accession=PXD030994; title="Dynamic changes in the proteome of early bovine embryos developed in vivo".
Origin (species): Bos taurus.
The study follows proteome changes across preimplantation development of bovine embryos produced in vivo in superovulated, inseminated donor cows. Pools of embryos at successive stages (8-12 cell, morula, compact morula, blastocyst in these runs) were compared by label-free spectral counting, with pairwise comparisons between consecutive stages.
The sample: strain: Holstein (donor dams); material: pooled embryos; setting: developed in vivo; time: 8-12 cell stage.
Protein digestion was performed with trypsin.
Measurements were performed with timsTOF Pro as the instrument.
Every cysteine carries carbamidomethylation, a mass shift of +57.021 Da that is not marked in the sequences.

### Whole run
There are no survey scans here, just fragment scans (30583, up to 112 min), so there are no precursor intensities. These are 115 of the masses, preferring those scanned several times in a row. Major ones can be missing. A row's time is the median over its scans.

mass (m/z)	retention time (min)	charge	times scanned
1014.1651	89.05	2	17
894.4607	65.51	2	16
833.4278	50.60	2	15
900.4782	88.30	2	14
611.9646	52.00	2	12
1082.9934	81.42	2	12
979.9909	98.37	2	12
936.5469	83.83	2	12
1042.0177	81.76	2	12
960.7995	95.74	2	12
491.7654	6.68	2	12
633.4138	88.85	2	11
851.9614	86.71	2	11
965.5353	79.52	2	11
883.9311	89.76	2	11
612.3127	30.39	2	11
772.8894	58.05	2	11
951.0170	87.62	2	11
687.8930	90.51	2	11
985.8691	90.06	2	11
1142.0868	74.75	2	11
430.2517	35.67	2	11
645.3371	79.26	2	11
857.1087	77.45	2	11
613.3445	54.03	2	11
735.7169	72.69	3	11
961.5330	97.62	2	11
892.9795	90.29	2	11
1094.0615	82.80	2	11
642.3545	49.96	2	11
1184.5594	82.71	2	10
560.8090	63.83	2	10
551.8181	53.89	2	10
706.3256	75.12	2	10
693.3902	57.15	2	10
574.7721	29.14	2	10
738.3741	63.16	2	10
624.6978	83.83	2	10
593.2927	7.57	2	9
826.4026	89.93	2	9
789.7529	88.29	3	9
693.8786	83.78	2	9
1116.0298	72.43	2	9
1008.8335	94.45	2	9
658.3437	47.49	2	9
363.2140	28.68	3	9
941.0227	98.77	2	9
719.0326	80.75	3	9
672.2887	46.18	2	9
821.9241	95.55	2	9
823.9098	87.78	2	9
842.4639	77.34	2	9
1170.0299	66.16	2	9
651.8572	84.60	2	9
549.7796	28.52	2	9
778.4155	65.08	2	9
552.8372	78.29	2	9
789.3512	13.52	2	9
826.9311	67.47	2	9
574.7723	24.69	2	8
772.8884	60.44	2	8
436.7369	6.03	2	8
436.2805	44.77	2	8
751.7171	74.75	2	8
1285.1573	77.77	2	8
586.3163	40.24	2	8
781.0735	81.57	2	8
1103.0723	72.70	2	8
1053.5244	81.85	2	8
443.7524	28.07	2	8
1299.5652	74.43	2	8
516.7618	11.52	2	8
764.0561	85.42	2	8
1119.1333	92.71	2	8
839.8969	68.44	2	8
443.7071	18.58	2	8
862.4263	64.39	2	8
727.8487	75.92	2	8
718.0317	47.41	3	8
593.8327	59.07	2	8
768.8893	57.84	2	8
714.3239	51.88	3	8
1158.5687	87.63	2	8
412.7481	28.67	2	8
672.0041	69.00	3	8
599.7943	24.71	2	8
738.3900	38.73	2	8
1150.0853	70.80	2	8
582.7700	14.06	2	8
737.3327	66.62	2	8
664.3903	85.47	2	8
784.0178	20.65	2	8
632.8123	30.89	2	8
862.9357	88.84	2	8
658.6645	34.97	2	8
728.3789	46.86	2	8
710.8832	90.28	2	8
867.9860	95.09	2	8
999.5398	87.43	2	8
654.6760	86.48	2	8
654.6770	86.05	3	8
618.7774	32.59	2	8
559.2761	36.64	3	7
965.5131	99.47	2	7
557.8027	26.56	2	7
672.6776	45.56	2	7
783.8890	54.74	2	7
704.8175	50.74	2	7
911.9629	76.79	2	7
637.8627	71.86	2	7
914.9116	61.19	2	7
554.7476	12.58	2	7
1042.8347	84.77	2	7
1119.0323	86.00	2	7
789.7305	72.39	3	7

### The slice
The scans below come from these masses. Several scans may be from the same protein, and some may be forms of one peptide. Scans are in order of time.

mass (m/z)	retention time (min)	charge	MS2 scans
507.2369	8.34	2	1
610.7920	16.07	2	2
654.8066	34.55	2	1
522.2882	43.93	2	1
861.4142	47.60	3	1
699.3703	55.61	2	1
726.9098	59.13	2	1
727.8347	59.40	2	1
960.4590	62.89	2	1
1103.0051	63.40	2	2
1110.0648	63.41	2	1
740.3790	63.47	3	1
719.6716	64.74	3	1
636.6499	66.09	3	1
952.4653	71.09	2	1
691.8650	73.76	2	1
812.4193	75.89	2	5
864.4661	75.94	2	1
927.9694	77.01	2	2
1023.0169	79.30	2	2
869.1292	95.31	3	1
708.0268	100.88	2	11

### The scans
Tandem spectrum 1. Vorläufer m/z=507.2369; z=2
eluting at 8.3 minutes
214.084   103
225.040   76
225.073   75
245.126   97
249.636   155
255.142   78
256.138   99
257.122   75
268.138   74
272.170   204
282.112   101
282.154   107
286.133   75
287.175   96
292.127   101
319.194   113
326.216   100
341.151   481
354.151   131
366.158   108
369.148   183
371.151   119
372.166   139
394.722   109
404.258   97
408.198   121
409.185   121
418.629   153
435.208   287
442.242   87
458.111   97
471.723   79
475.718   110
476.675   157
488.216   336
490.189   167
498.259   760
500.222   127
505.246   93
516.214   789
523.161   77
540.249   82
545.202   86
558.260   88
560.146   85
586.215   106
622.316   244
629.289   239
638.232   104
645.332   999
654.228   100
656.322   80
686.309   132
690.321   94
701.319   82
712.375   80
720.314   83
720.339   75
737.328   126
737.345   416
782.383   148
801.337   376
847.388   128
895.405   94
Possible sequences:
  SGSHFPEPR - firm
Identified fragments:
214.08 → b3-H2O+
249.64 → y4++
255.14 → y2-NH3+
272.17 → y2+
341.15 → a4+
354.15 → int(SHF-H2O)
369.15 → b4+
372.17 → int(SHF)
435.21 → y7++
498.26 → y4+
516.21 → b5+
645.33 → y5+
782.38 → y6+

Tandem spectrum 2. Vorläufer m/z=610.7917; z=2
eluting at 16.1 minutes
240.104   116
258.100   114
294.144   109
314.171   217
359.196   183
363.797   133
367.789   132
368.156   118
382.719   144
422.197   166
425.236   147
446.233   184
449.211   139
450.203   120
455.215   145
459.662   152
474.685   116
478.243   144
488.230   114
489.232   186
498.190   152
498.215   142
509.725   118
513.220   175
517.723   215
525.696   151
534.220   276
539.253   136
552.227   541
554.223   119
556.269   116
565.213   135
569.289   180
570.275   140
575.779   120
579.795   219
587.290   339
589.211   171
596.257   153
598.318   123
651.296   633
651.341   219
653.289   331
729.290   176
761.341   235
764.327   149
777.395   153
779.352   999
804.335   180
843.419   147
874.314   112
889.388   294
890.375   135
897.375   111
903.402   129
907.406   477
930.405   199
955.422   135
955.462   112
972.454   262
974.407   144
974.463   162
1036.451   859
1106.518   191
Possible sequences:
  ALEQQVEEM(+15.99)K - firm
Identified fragments:
294.14 → y2+
314.17 → b3+
488.23 → y4-CH4SO+
509.73 → y8-H2O++
534.22 → y4-H2O+
552.23 → y4+
651.30 → y5+
651.34 → b6-H2O+
761.34 → y6-H2O+
779.35 → y6+
890.38 → y7-NH3+
907.41 → y7+
972.45 → y8-CH4SO+
1036.45 → y8+

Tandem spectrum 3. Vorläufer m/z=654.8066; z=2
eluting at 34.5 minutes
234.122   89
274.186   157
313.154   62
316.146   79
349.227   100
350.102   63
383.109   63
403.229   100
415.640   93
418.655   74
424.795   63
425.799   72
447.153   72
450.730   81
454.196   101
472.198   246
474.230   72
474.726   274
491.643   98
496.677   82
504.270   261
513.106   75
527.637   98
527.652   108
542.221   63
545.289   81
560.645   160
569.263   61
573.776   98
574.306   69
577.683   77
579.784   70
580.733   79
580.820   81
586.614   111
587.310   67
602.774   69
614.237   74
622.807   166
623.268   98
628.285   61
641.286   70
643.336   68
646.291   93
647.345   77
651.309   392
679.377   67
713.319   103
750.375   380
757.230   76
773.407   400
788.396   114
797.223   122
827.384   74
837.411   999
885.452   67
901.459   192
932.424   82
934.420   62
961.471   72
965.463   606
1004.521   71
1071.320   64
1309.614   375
Possible sequences:
  DDIQSVM(+15.99)TEVR - firm
Identified fragments:
274.19 → y2+
316.15 → a3+
403.23 → y3+
454.20 → b4-H2O+
472.20 → b4+
474.23 → y8-H2O++
474.73 → y8-NH3++
504.27 → y4+
587.31 → y5-CH4SO+
622.81 → prec-CH4SO++
646.29 → prec-NH3++
651.31 → y5+
750.38 → y6+
773.41 → y7-CH4SO+
837.41 → y7+
965.46 → y8+

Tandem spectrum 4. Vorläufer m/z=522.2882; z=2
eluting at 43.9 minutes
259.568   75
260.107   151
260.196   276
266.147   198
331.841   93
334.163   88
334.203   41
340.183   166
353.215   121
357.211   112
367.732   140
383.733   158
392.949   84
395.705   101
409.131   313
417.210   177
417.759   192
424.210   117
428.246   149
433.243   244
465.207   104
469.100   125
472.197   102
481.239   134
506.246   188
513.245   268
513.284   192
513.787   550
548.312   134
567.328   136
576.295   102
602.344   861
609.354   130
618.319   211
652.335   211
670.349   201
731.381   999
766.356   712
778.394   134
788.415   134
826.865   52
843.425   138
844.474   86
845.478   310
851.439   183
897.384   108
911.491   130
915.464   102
Possible sequences:
  QALEGLGDLK - speculative
  LQAEIDNIK - speculative
Different peptides fit this precursor.
Identified fragments for the first candidate:
260.20 → y2+
357.21 → y3-H2O+
481.24 → b5-H2O+
513.28 → prec-H2O++
513.79 → prec-NH3++
602.34 → y6+
652.34 → b7-NH3+
731.38 → y7+
844.47 → y8+

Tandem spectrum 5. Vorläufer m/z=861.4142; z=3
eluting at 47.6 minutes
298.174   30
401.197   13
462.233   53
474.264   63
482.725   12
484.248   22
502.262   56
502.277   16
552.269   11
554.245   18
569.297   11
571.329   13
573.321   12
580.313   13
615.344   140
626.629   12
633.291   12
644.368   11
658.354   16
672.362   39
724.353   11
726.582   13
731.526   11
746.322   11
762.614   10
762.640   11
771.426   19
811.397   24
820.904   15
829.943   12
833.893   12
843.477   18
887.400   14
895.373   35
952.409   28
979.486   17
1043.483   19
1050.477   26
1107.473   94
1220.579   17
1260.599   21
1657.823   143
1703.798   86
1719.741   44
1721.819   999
Possible sequences: unassigned

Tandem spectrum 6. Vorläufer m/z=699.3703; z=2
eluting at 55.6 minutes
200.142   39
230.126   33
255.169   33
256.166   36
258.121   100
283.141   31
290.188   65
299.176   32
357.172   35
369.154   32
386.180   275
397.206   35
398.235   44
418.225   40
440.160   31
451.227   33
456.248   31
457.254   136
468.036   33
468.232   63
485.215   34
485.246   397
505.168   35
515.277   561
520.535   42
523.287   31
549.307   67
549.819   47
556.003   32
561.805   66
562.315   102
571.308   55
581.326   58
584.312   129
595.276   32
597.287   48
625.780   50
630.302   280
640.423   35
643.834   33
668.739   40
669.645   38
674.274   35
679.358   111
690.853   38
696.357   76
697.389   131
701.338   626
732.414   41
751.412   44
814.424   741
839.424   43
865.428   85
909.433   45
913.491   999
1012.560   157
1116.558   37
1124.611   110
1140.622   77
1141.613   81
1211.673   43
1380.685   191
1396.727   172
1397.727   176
Possible sequences:
  WAQVVLADPEAAK - firm
Identified fragments:
230.13 → a2+
258.12 → b2+
369.15 → b3-NH3+
386.18 → b3+
397.21 → int(LADP)
398.24 → int(AQVV)
418.23 → y4+
457.25 → y9++
485.25 → b4+
515.28 → y5+
561.81 → y11-H2O++
584.31 → b5+
630.30 → y6+
690.85 → prec-NH3++
697.39 → b6+
701.34 → y7+
751.41 → b7-NH3+
814.42 → y8+
913.49 → y9+
1012.56 → y10+
1140.62 → y11+
1211.67 → y12+
1397.73 → prec+

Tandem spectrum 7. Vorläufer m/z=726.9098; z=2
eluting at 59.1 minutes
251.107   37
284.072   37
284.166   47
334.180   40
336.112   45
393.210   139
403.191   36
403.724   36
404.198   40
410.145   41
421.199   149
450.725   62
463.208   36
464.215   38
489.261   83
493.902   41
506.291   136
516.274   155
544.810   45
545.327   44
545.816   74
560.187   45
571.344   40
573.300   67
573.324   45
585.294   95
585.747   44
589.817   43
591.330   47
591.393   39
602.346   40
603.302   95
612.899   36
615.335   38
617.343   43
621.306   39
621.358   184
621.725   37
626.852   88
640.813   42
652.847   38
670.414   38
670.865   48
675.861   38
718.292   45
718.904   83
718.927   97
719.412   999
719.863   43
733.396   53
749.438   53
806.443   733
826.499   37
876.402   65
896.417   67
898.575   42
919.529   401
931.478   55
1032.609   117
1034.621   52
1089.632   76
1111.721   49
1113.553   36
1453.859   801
Possible sequences:
  LSYGLLSPPQLHK - firm
Identified fragments:
284.17 → y2+
393.21 → a4+
403.19 → b4-H2O+
403.72 → y7++
421.20 → b4+
516.27 → b5-H2O+
626.85 → y11++
719.41 → y6+
806.44 → y7+
919.53 → y8+
1032.61 → y9+
1089.63 → y10+

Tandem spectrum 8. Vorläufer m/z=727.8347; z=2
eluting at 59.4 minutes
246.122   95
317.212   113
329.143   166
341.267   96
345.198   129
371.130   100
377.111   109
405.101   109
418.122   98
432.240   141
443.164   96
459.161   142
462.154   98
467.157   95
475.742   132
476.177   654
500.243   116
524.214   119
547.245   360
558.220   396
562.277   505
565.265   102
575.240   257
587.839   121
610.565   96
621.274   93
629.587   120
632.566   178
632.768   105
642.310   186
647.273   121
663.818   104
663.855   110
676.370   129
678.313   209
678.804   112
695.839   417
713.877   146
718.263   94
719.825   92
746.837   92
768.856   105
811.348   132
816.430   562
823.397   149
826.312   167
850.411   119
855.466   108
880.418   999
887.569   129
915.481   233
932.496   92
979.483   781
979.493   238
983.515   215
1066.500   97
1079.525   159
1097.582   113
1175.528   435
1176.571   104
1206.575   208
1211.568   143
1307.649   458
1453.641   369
Possible sequences:
  VDNM(+15.99)VGM(+15.99)LMDGLK - good
  VDNM(+15.99)VGMLM(+15.99)DGLK - speculative
The site of the modification is ambiguous.
Identified fragments for the first candidate:
317.21 → y3+
329.14 → b3+
377.11 → int(DNM(+15.99))
432.24 → y4+
459.16 → b4-NH3+
476.18 → b4+
558.22 → b5-NH3+
575.24 → b5+
676.37 → y6+
678.31 → y12++
823.40 → y7+
880.42 → y8+
979.49 → y9+
1176.57 → y11-CH4SO+

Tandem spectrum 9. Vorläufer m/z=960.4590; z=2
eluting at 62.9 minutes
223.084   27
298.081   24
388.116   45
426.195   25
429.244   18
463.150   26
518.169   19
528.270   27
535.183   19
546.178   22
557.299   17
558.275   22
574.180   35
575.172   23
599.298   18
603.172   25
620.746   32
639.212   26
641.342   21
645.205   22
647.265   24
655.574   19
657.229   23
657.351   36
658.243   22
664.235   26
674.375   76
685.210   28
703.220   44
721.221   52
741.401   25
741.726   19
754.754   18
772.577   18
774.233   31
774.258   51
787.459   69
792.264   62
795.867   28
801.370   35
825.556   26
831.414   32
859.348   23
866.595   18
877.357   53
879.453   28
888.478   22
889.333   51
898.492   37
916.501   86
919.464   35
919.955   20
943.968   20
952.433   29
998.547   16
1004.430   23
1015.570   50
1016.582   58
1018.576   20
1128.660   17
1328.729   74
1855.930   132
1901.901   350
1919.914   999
Possible sequences:
  EEM(+15.99)GEEAIVELVENGKK - firm
Identified fragments:
388.12 → b3-H2O+
429.24 → y4-NH3+
463.15 → b4+
557.30 → y5-H2O+
558.28 → y5-NH3+
574.18 → b5-H2O+
657.23 → b6-CH4SO+
657.35 → y6-NH3+
674.38 → y6+
703.22 → b6-H2O+
721.22 → b6+
774.26 → b7-H2O+
787.46 → y7+
792.26 → b7+
831.41 → y15++
898.49 → y8-H2O+
916.50 → y8+
998.55 → y9-NH3+
1004.43 → b9+
1015.57 → y9+
1128.66 → y10+
1328.73 → y12+
1919.91 → prec+

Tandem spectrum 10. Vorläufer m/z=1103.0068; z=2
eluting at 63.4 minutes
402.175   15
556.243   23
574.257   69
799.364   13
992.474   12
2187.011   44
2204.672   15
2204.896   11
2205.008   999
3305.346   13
Possible sequences:
  YHTTAPQLDADGSYFLYSR - tentative
Identified fragments:
402.18 → b3+
556.24 → b5-H2O+
574.26 → b5+
799.36 → b7+
992.47 → y8+

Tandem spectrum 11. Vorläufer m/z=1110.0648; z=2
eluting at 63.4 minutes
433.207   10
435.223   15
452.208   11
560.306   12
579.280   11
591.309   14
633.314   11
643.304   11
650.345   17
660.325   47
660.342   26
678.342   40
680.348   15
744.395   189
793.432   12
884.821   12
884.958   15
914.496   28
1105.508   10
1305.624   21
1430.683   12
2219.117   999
Possible sequences:
  TVSYQVIGEDNVAVPSHLYK - good
Identified fragments:
433.21 → b4-H2O+
560.31 → y4+
579.28 → b5+
650.35 → a6+
660.34 → b6-H2O+
678.34 → b6+
744.40 → y6+
884.96 → y16++
914.50 → y8+
1305.62 → b12+
2219.12 → prec+

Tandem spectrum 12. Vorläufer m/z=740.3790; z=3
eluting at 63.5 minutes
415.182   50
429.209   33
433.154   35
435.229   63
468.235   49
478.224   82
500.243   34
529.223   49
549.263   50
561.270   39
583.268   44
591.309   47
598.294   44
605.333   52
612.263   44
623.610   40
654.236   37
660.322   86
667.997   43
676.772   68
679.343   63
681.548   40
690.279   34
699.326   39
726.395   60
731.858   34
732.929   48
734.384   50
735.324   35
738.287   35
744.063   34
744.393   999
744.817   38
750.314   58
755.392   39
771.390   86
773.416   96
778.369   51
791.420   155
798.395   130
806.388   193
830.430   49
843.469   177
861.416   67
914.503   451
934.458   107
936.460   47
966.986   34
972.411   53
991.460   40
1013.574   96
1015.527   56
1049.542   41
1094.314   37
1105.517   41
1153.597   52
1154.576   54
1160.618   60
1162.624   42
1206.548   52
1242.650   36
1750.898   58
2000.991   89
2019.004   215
Possible sequences:
  TVSYQVIGEDNVAVPSHLYK - good
Identified fragments:
415.18 → int(IGED)
435.23 → int(PSHL)
478.22 → int(VSYQ)
561.27 → b5-H2O+
598.29 → int(PSHLY)
660.32 → b6-H2O+
726.40 → y6-H2O+
734.38 → prec-H2O+++
744.39 → y6+
771.39 → y14++
773.42 → b7-H2O+
791.42 → b7+
830.43 → b8-H2O+
843.47 → y7+
914.50 → y8+
1013.57 → y9+
1206.55 → b11+
1242.65 → y11+
1750.90 → y16-H2O+
2000.99 → y18-H2O+
2019.00 → y18+

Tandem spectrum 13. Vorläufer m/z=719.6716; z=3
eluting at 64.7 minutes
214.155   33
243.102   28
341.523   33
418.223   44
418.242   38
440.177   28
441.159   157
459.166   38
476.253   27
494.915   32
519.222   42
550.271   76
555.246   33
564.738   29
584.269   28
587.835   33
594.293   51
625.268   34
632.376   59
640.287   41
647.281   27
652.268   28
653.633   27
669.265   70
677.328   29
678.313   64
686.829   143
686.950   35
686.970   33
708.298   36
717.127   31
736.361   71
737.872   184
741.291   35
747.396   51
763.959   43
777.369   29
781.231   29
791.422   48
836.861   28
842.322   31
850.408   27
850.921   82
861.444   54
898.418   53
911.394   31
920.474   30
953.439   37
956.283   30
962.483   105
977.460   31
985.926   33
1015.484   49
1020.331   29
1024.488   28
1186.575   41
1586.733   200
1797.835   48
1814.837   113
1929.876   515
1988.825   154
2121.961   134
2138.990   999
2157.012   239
Possible sequences:
  QVDDLDVWSHTNDTIGSVR - firm
Identified fragments:
418.24 → y4+
440.18 → b4-H2O+
441.16 → b4-NH3+
459.17 → int(DDLD)
550.27 → y10++
632.38 → y6+
640.29 → b11-NH3++
669.27 → b6-NH3+
678.31 → y12-NH3++
686.83 → y12++
736.36 → y13++
747.40 → y7+
850.41 → y15++
861.44 → y8+
953.44 → b8-H2O+
962.48 → y9+
1186.58 → y11+
1586.73 → y14+
1797.84 → y16-NH3+
1814.84 → y16+
1929.88 → y17+
2157.01 → prec+

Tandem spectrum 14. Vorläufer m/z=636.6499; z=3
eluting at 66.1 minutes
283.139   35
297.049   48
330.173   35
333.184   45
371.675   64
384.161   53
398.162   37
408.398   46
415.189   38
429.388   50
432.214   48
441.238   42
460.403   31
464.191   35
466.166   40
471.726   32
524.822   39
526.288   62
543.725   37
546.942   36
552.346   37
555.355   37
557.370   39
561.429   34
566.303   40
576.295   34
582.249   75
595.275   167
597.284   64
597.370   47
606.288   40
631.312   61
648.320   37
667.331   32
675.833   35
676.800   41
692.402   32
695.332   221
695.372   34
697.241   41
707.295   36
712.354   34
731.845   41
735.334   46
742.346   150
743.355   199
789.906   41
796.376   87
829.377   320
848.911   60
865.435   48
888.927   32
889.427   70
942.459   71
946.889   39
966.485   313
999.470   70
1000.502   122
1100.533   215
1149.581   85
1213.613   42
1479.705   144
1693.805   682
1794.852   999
Possible sequences:
  ITDVEHITGLSFYQER - firm
Identified fragments:
371.68 → y5++
415.19 → y6++
432.21 → y3+
471.73 → y7++
595.28 → y4+
648.32 → b12-H2O++
667.33 → y11-NH3++
675.83 → y11++
695.33 → b6+
731.85 → y12-NH3++
742.35 → y5+
789.91 → y13++
829.38 → y6+
888.93 → y15-H2O++
889.43 → y15-NH3++
942.46 → y7+
966.49 → b9+
999.47 → y8+
1100.53 → y9+
1213.61 → y10+
1479.71 → y12+
1693.81 → y14+
1794.85 → y15+

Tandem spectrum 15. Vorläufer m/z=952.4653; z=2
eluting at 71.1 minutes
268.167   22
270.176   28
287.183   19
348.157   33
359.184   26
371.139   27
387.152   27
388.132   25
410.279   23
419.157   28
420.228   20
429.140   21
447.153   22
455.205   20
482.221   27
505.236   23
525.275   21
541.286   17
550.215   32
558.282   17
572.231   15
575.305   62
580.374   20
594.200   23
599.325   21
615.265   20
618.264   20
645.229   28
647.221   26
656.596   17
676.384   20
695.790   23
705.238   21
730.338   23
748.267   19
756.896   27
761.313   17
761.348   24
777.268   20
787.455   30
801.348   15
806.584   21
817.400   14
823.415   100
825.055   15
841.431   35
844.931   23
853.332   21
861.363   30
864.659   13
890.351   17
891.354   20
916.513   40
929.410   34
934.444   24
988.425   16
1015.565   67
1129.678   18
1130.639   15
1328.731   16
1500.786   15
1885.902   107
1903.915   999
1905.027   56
Compared with scan 9, the neutral mass is about 15.99 Da lighter. The peaks in common include that scan's y7+, y8+, y9+ and y12+. Moved by the same mass, divided by the ion's charge: scan 9's b4+ to 447.15, b6+ to 705.24, b9+ to 988.43, y15++ to 823.42.
Possible sequences:
  EEMGEEAIVELVENGKK - firm
Identified fragments:
419.16 → a4+
429.14 → b4-H2O+
447.15 → b4+
558.28 → y5-NH3+
575.31 → y5+
705.24 → b6+
787.46 → y7+
823.42 → y15++
916.51 → y8+
988.43 → b9+
1015.57 → y9+
1328.73 → y12+
1903.92 → prec+

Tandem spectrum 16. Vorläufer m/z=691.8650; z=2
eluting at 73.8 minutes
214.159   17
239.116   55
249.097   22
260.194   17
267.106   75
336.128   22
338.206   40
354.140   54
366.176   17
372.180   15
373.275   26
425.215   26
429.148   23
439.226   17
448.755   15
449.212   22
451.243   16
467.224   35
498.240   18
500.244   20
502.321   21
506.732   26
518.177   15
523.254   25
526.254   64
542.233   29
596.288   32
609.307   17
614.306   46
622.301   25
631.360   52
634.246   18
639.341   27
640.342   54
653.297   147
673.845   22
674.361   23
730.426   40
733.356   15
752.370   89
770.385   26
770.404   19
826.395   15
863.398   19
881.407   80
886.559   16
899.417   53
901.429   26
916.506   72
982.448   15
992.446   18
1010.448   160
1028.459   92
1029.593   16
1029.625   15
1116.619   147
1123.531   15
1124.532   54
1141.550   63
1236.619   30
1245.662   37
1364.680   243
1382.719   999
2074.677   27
Possible sequences:
  HESLWVEELLK - firm
Identified fragments:
249.10 → b2-H2O+
260.19 → y2+
267.11 → b2+
336.13 → b3-H2O+
354.14 → b3+
373.28 → y3+
439.23 → a4+
449.21 → b4-H2O+
467.22 → b4+
502.32 → y4+
631.36 → y5+
653.30 → b5+
730.43 → y6+
752.37 → b6+
863.40 → b7-H2O+
881.41 → b7+
916.51 → y7+
982.45 → a8+
992.45 → b8-H2O+
1010.45 → b8+
1029.59 → y8+
1116.62 → y9+
1123.53 → b9+
1236.62 → b10+
1245.66 → y10+
1382.72 → prec+

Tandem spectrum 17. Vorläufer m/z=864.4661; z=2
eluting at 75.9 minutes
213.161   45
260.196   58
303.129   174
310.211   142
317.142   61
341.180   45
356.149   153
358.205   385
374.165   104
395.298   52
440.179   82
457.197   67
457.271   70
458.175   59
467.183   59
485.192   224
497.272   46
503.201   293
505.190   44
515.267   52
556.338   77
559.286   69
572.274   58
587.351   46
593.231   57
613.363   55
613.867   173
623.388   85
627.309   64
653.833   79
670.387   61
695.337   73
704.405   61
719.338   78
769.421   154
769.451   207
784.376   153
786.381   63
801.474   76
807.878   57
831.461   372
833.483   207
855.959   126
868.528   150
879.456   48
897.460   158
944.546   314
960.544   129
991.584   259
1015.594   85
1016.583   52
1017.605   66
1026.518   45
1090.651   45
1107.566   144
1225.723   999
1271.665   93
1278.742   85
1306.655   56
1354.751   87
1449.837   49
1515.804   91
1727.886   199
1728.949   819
Possible sequences:
  SAGSAEPLALGAFVVPNK - firm
Identified fragments:
303.13 → b4+
341.18 → y3-NH3+
356.15 → b5-H2O+
358.21 → y3+
374.17 → b5+
457.27 → y4+
485.19 → b6-H2O+
503.20 → b6+
556.34 → y5+
613.36 → y12++
695.34 → b8-H2O+
704.41 → y14-H2O++
784.38 → b9+
831.46 → y8+
855.96 → prec-NH3++
879.46 → b10-H2O+
897.46 → b10+
944.55 → y9+
1015.59 → y10+
1225.72 → y12+
1271.67 → b14+
1354.75 → y13+

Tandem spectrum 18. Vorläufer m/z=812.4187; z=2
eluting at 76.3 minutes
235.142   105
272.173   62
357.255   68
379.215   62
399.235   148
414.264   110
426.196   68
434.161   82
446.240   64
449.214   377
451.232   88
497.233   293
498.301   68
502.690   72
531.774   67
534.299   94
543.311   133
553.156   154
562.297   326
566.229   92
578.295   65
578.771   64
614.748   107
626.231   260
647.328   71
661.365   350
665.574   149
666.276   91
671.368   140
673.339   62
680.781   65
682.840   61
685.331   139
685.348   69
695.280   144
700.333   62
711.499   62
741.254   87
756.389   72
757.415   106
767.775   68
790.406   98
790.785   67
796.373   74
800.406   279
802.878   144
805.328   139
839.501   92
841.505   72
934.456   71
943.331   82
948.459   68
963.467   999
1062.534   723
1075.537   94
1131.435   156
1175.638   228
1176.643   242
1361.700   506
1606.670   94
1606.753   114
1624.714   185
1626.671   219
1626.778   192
Possible sequences:
  YVWLVYEQEGPLK - firm
Identified fragments:
235.14 → a2+
399.24 → int(VWL)
414.26 → y4+
449.21 → b3+
498.30 → int(VWLV)
531.77 → y9++
534.30 → a4+
543.31 → y5+
562.30 → b4+
661.37 → b5+
671.37 → y6+
800.41 → y7+
963.47 → y8+
1062.53 → y9+
1175.64 → y10+
1176.64 → y10+ isotope
1361.70 → y11+

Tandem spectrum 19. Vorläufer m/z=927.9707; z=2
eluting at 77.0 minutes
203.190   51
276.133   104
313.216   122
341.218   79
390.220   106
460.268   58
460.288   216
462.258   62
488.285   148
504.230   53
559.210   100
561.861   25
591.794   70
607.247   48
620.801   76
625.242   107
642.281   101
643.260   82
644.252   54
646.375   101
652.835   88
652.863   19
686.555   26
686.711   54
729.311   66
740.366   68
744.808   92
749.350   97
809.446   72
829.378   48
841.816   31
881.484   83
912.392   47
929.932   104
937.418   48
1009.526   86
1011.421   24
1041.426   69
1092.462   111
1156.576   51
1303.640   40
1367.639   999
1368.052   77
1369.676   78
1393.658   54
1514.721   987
Possible sequences:
  AGLVFPNM(+15.99)EAYAISLSR - good
Identified fragments:
341.22 → b4+
460.29 → a5+
462.26 → y4+
488.29 → b5+
646.38 → y6+
749.35 → y13-NH3++
809.45 → y7+
829.38 → b8-NH3+
1009.53 → y9+
1156.58 → y10+
1367.64 → y12+
1393.66 → b13+
1514.72 → y13+

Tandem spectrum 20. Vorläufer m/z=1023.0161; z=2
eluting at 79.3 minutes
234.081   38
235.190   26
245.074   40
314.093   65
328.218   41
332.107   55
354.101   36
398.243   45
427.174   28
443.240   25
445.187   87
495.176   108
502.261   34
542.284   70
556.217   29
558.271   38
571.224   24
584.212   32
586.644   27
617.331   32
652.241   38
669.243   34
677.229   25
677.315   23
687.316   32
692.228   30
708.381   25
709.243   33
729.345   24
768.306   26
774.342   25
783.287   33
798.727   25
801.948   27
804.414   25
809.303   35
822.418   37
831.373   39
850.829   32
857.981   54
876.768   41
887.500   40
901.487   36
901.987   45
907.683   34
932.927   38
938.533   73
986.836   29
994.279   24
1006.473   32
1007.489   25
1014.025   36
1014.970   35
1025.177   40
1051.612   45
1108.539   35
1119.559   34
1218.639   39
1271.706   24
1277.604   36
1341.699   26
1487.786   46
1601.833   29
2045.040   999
Possible sequences:
  DESLLESGYIQSVQHVLK - good
Identified fragments:
245.07 → b2+
314.09 → b3-H2O+
332.11 → b3+
427.17 → b4-H2O+
445.19 → b4+
558.27 → b5+
687.32 → b6+
774.34 → b7+
831.37 → b8+
938.53 → y8+
1014.03 → prec-H2O++
1051.61 → y9+
1271.71 → y11+
1341.70 → y12-NH3+
1487.79 → y13+
2045.04 → prec+

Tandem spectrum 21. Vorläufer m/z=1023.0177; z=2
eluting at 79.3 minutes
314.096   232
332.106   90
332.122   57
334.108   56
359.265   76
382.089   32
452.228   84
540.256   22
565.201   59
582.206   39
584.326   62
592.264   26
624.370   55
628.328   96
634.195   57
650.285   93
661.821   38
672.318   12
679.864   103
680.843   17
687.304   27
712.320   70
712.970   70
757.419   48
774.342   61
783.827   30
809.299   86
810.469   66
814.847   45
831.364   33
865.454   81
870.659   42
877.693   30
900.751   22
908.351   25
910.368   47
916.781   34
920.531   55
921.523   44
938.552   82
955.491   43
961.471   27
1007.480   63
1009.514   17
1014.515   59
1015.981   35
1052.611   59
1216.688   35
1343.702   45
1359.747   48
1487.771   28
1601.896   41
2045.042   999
Same precursor as scan 20 and at about the same time. Shared peaks include scan 20's b3+, b6+, b7+, b8+, y8+ and y13+.
Possible sequences:
  DESLLESGYIQSVQHVLK - firm
Identified fragments:
314.10 → b3-H2O+
332.11 → b3+
359.27 → y3+
540.26 → b5-H2O+
624.37 → y5+
679.86 → y12++
687.30 → b6+
774.34 → b7+
810.47 → y7+
831.36 → b8+
920.53 → y8-H2O+
921.52 → y8-NH3+
938.55 → y8+
1014.52 → prec-NH3++
1487.77 → y13+
2045.04 → prec+

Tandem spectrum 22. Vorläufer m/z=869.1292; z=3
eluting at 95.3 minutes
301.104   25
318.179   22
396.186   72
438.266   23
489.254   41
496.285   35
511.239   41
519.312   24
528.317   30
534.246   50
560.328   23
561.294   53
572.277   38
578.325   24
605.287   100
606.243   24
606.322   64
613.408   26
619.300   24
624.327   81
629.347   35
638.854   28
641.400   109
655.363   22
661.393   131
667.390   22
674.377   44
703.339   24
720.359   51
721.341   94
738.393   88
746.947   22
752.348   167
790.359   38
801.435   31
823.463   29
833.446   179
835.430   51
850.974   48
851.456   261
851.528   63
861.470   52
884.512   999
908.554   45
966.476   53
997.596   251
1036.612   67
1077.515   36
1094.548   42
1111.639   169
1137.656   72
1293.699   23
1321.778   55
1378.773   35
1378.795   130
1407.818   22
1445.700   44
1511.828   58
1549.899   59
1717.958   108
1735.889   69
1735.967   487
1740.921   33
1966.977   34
Possible sequences:
  IPIGFIPLGQTSSLSQTLFAESGNK - firm
Identified fragments:
318.18 → y3+
528.32 → b5+
534.25 → y5+
605.29 → y6+
641.40 → b6+
752.35 → y7+
851.53 → b8+
908.55 → b9+
966.48 → y9+
1036.61 → b10+
1077.52 → y10-NH3+
1094.55 → y10+
1137.66 → b11+
1293.70 → b13-H2O+
1511.83 → b15+
1740.92 → b17+
Another precursor seems to contribute: EGGLGPLNIPLLADVTR (2+), giving y5+ 561.29, b7+ 624.33, y6+ 674.38, b9+ 851.46, y8+ 884.51, y9+ 997.60, y10+ 1111.64, y12+ 1321.78, y13+ 1378.80

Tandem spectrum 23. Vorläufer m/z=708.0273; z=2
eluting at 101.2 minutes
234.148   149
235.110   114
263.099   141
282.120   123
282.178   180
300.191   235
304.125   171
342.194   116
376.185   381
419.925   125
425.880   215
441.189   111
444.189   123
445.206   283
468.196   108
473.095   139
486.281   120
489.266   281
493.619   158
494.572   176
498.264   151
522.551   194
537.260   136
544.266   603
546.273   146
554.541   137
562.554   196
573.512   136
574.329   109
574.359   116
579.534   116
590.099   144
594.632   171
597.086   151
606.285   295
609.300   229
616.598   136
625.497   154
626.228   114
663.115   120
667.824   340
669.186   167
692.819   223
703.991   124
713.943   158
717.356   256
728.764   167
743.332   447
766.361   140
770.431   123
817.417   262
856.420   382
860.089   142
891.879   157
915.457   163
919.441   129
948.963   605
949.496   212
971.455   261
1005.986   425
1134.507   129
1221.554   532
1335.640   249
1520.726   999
Possible sequences: unassigned

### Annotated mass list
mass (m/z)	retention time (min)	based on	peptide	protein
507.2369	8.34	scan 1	SGSHFPEPR	WEE2
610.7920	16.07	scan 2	ALEQQVEEM(+15.99)K	MYH9
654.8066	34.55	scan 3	DDIQSVM(+15.99)TEVR	COPB1
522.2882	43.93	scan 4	QALEGLGDLK (only a guess)	HARS1 (or a close relative), if the peptide is right
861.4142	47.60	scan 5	unlabelled	-
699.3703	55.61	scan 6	WAQVVLADPEAAK	GBA1
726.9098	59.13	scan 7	LSYGLLSPPQLHK	ENPP1
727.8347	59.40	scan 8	VDNM(+15.99)VGM(+15.99)LMDGLK (site uncertain)	ENPP1
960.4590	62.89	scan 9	EEM(+15.99)GEEAIVELVENGKK	MYH9
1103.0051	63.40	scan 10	YHTTAPQLDADGSYFLYSR (uncertain)	Ig-like domain-containing protein (A0A3Q1LPG0), if the peptide is right
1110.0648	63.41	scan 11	TVSYQVIGEDNVAVPSHLYK	EXOG
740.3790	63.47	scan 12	TVSYQVIGEDNVAVPSHLYK	EXOG
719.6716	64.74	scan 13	QVDDLDVWSHTNDTIGSVR	USP9X
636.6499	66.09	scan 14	ITDVEHITGLSFYQER	ENPP1
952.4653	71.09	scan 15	EEMGEEAIVELVENGKK	MYH9
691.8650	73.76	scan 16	HESLWVEELLK	ENPP1
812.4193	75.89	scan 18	YVWLVYEQEGPLK	PEBP1
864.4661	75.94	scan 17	SAGSAEPLALGAFVVPNK	EXOG
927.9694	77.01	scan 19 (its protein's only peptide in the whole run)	AGLVFPNM(+15.99)EAYAISLSR	ST6GALNAC6 (rests on one peptide)
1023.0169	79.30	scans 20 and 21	DESLLESGYIQSVQHVLK	MGME1
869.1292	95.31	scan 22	IPIGFIPLGQTSSLSQTLFAESGNK	AGK
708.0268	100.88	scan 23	unlabelled	-

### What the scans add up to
- Scans 2, 9 and 15: 2 peptides of Myosin-9 (MYH9, F1MQ37). These scans cover residues 48-64 and 1529-1538 of its 1965 residues.
- Scans 7, 8, 14 and 16: 4 peptides of Ectonucleotide pyrophosphatase/phosphodiesterase family member 1 (ENPP1, F1MNS5). These scans cover residues 396-408, 734-746, 872-882 and 888-903 of its 924 residues.
- Scans 11, 12 and 17: 2 peptides of Nuclease EXOG, mitochondrial (EXOG, E1BAZ9). These scans cover residues 211-230 and 237-254 of its 368 residues.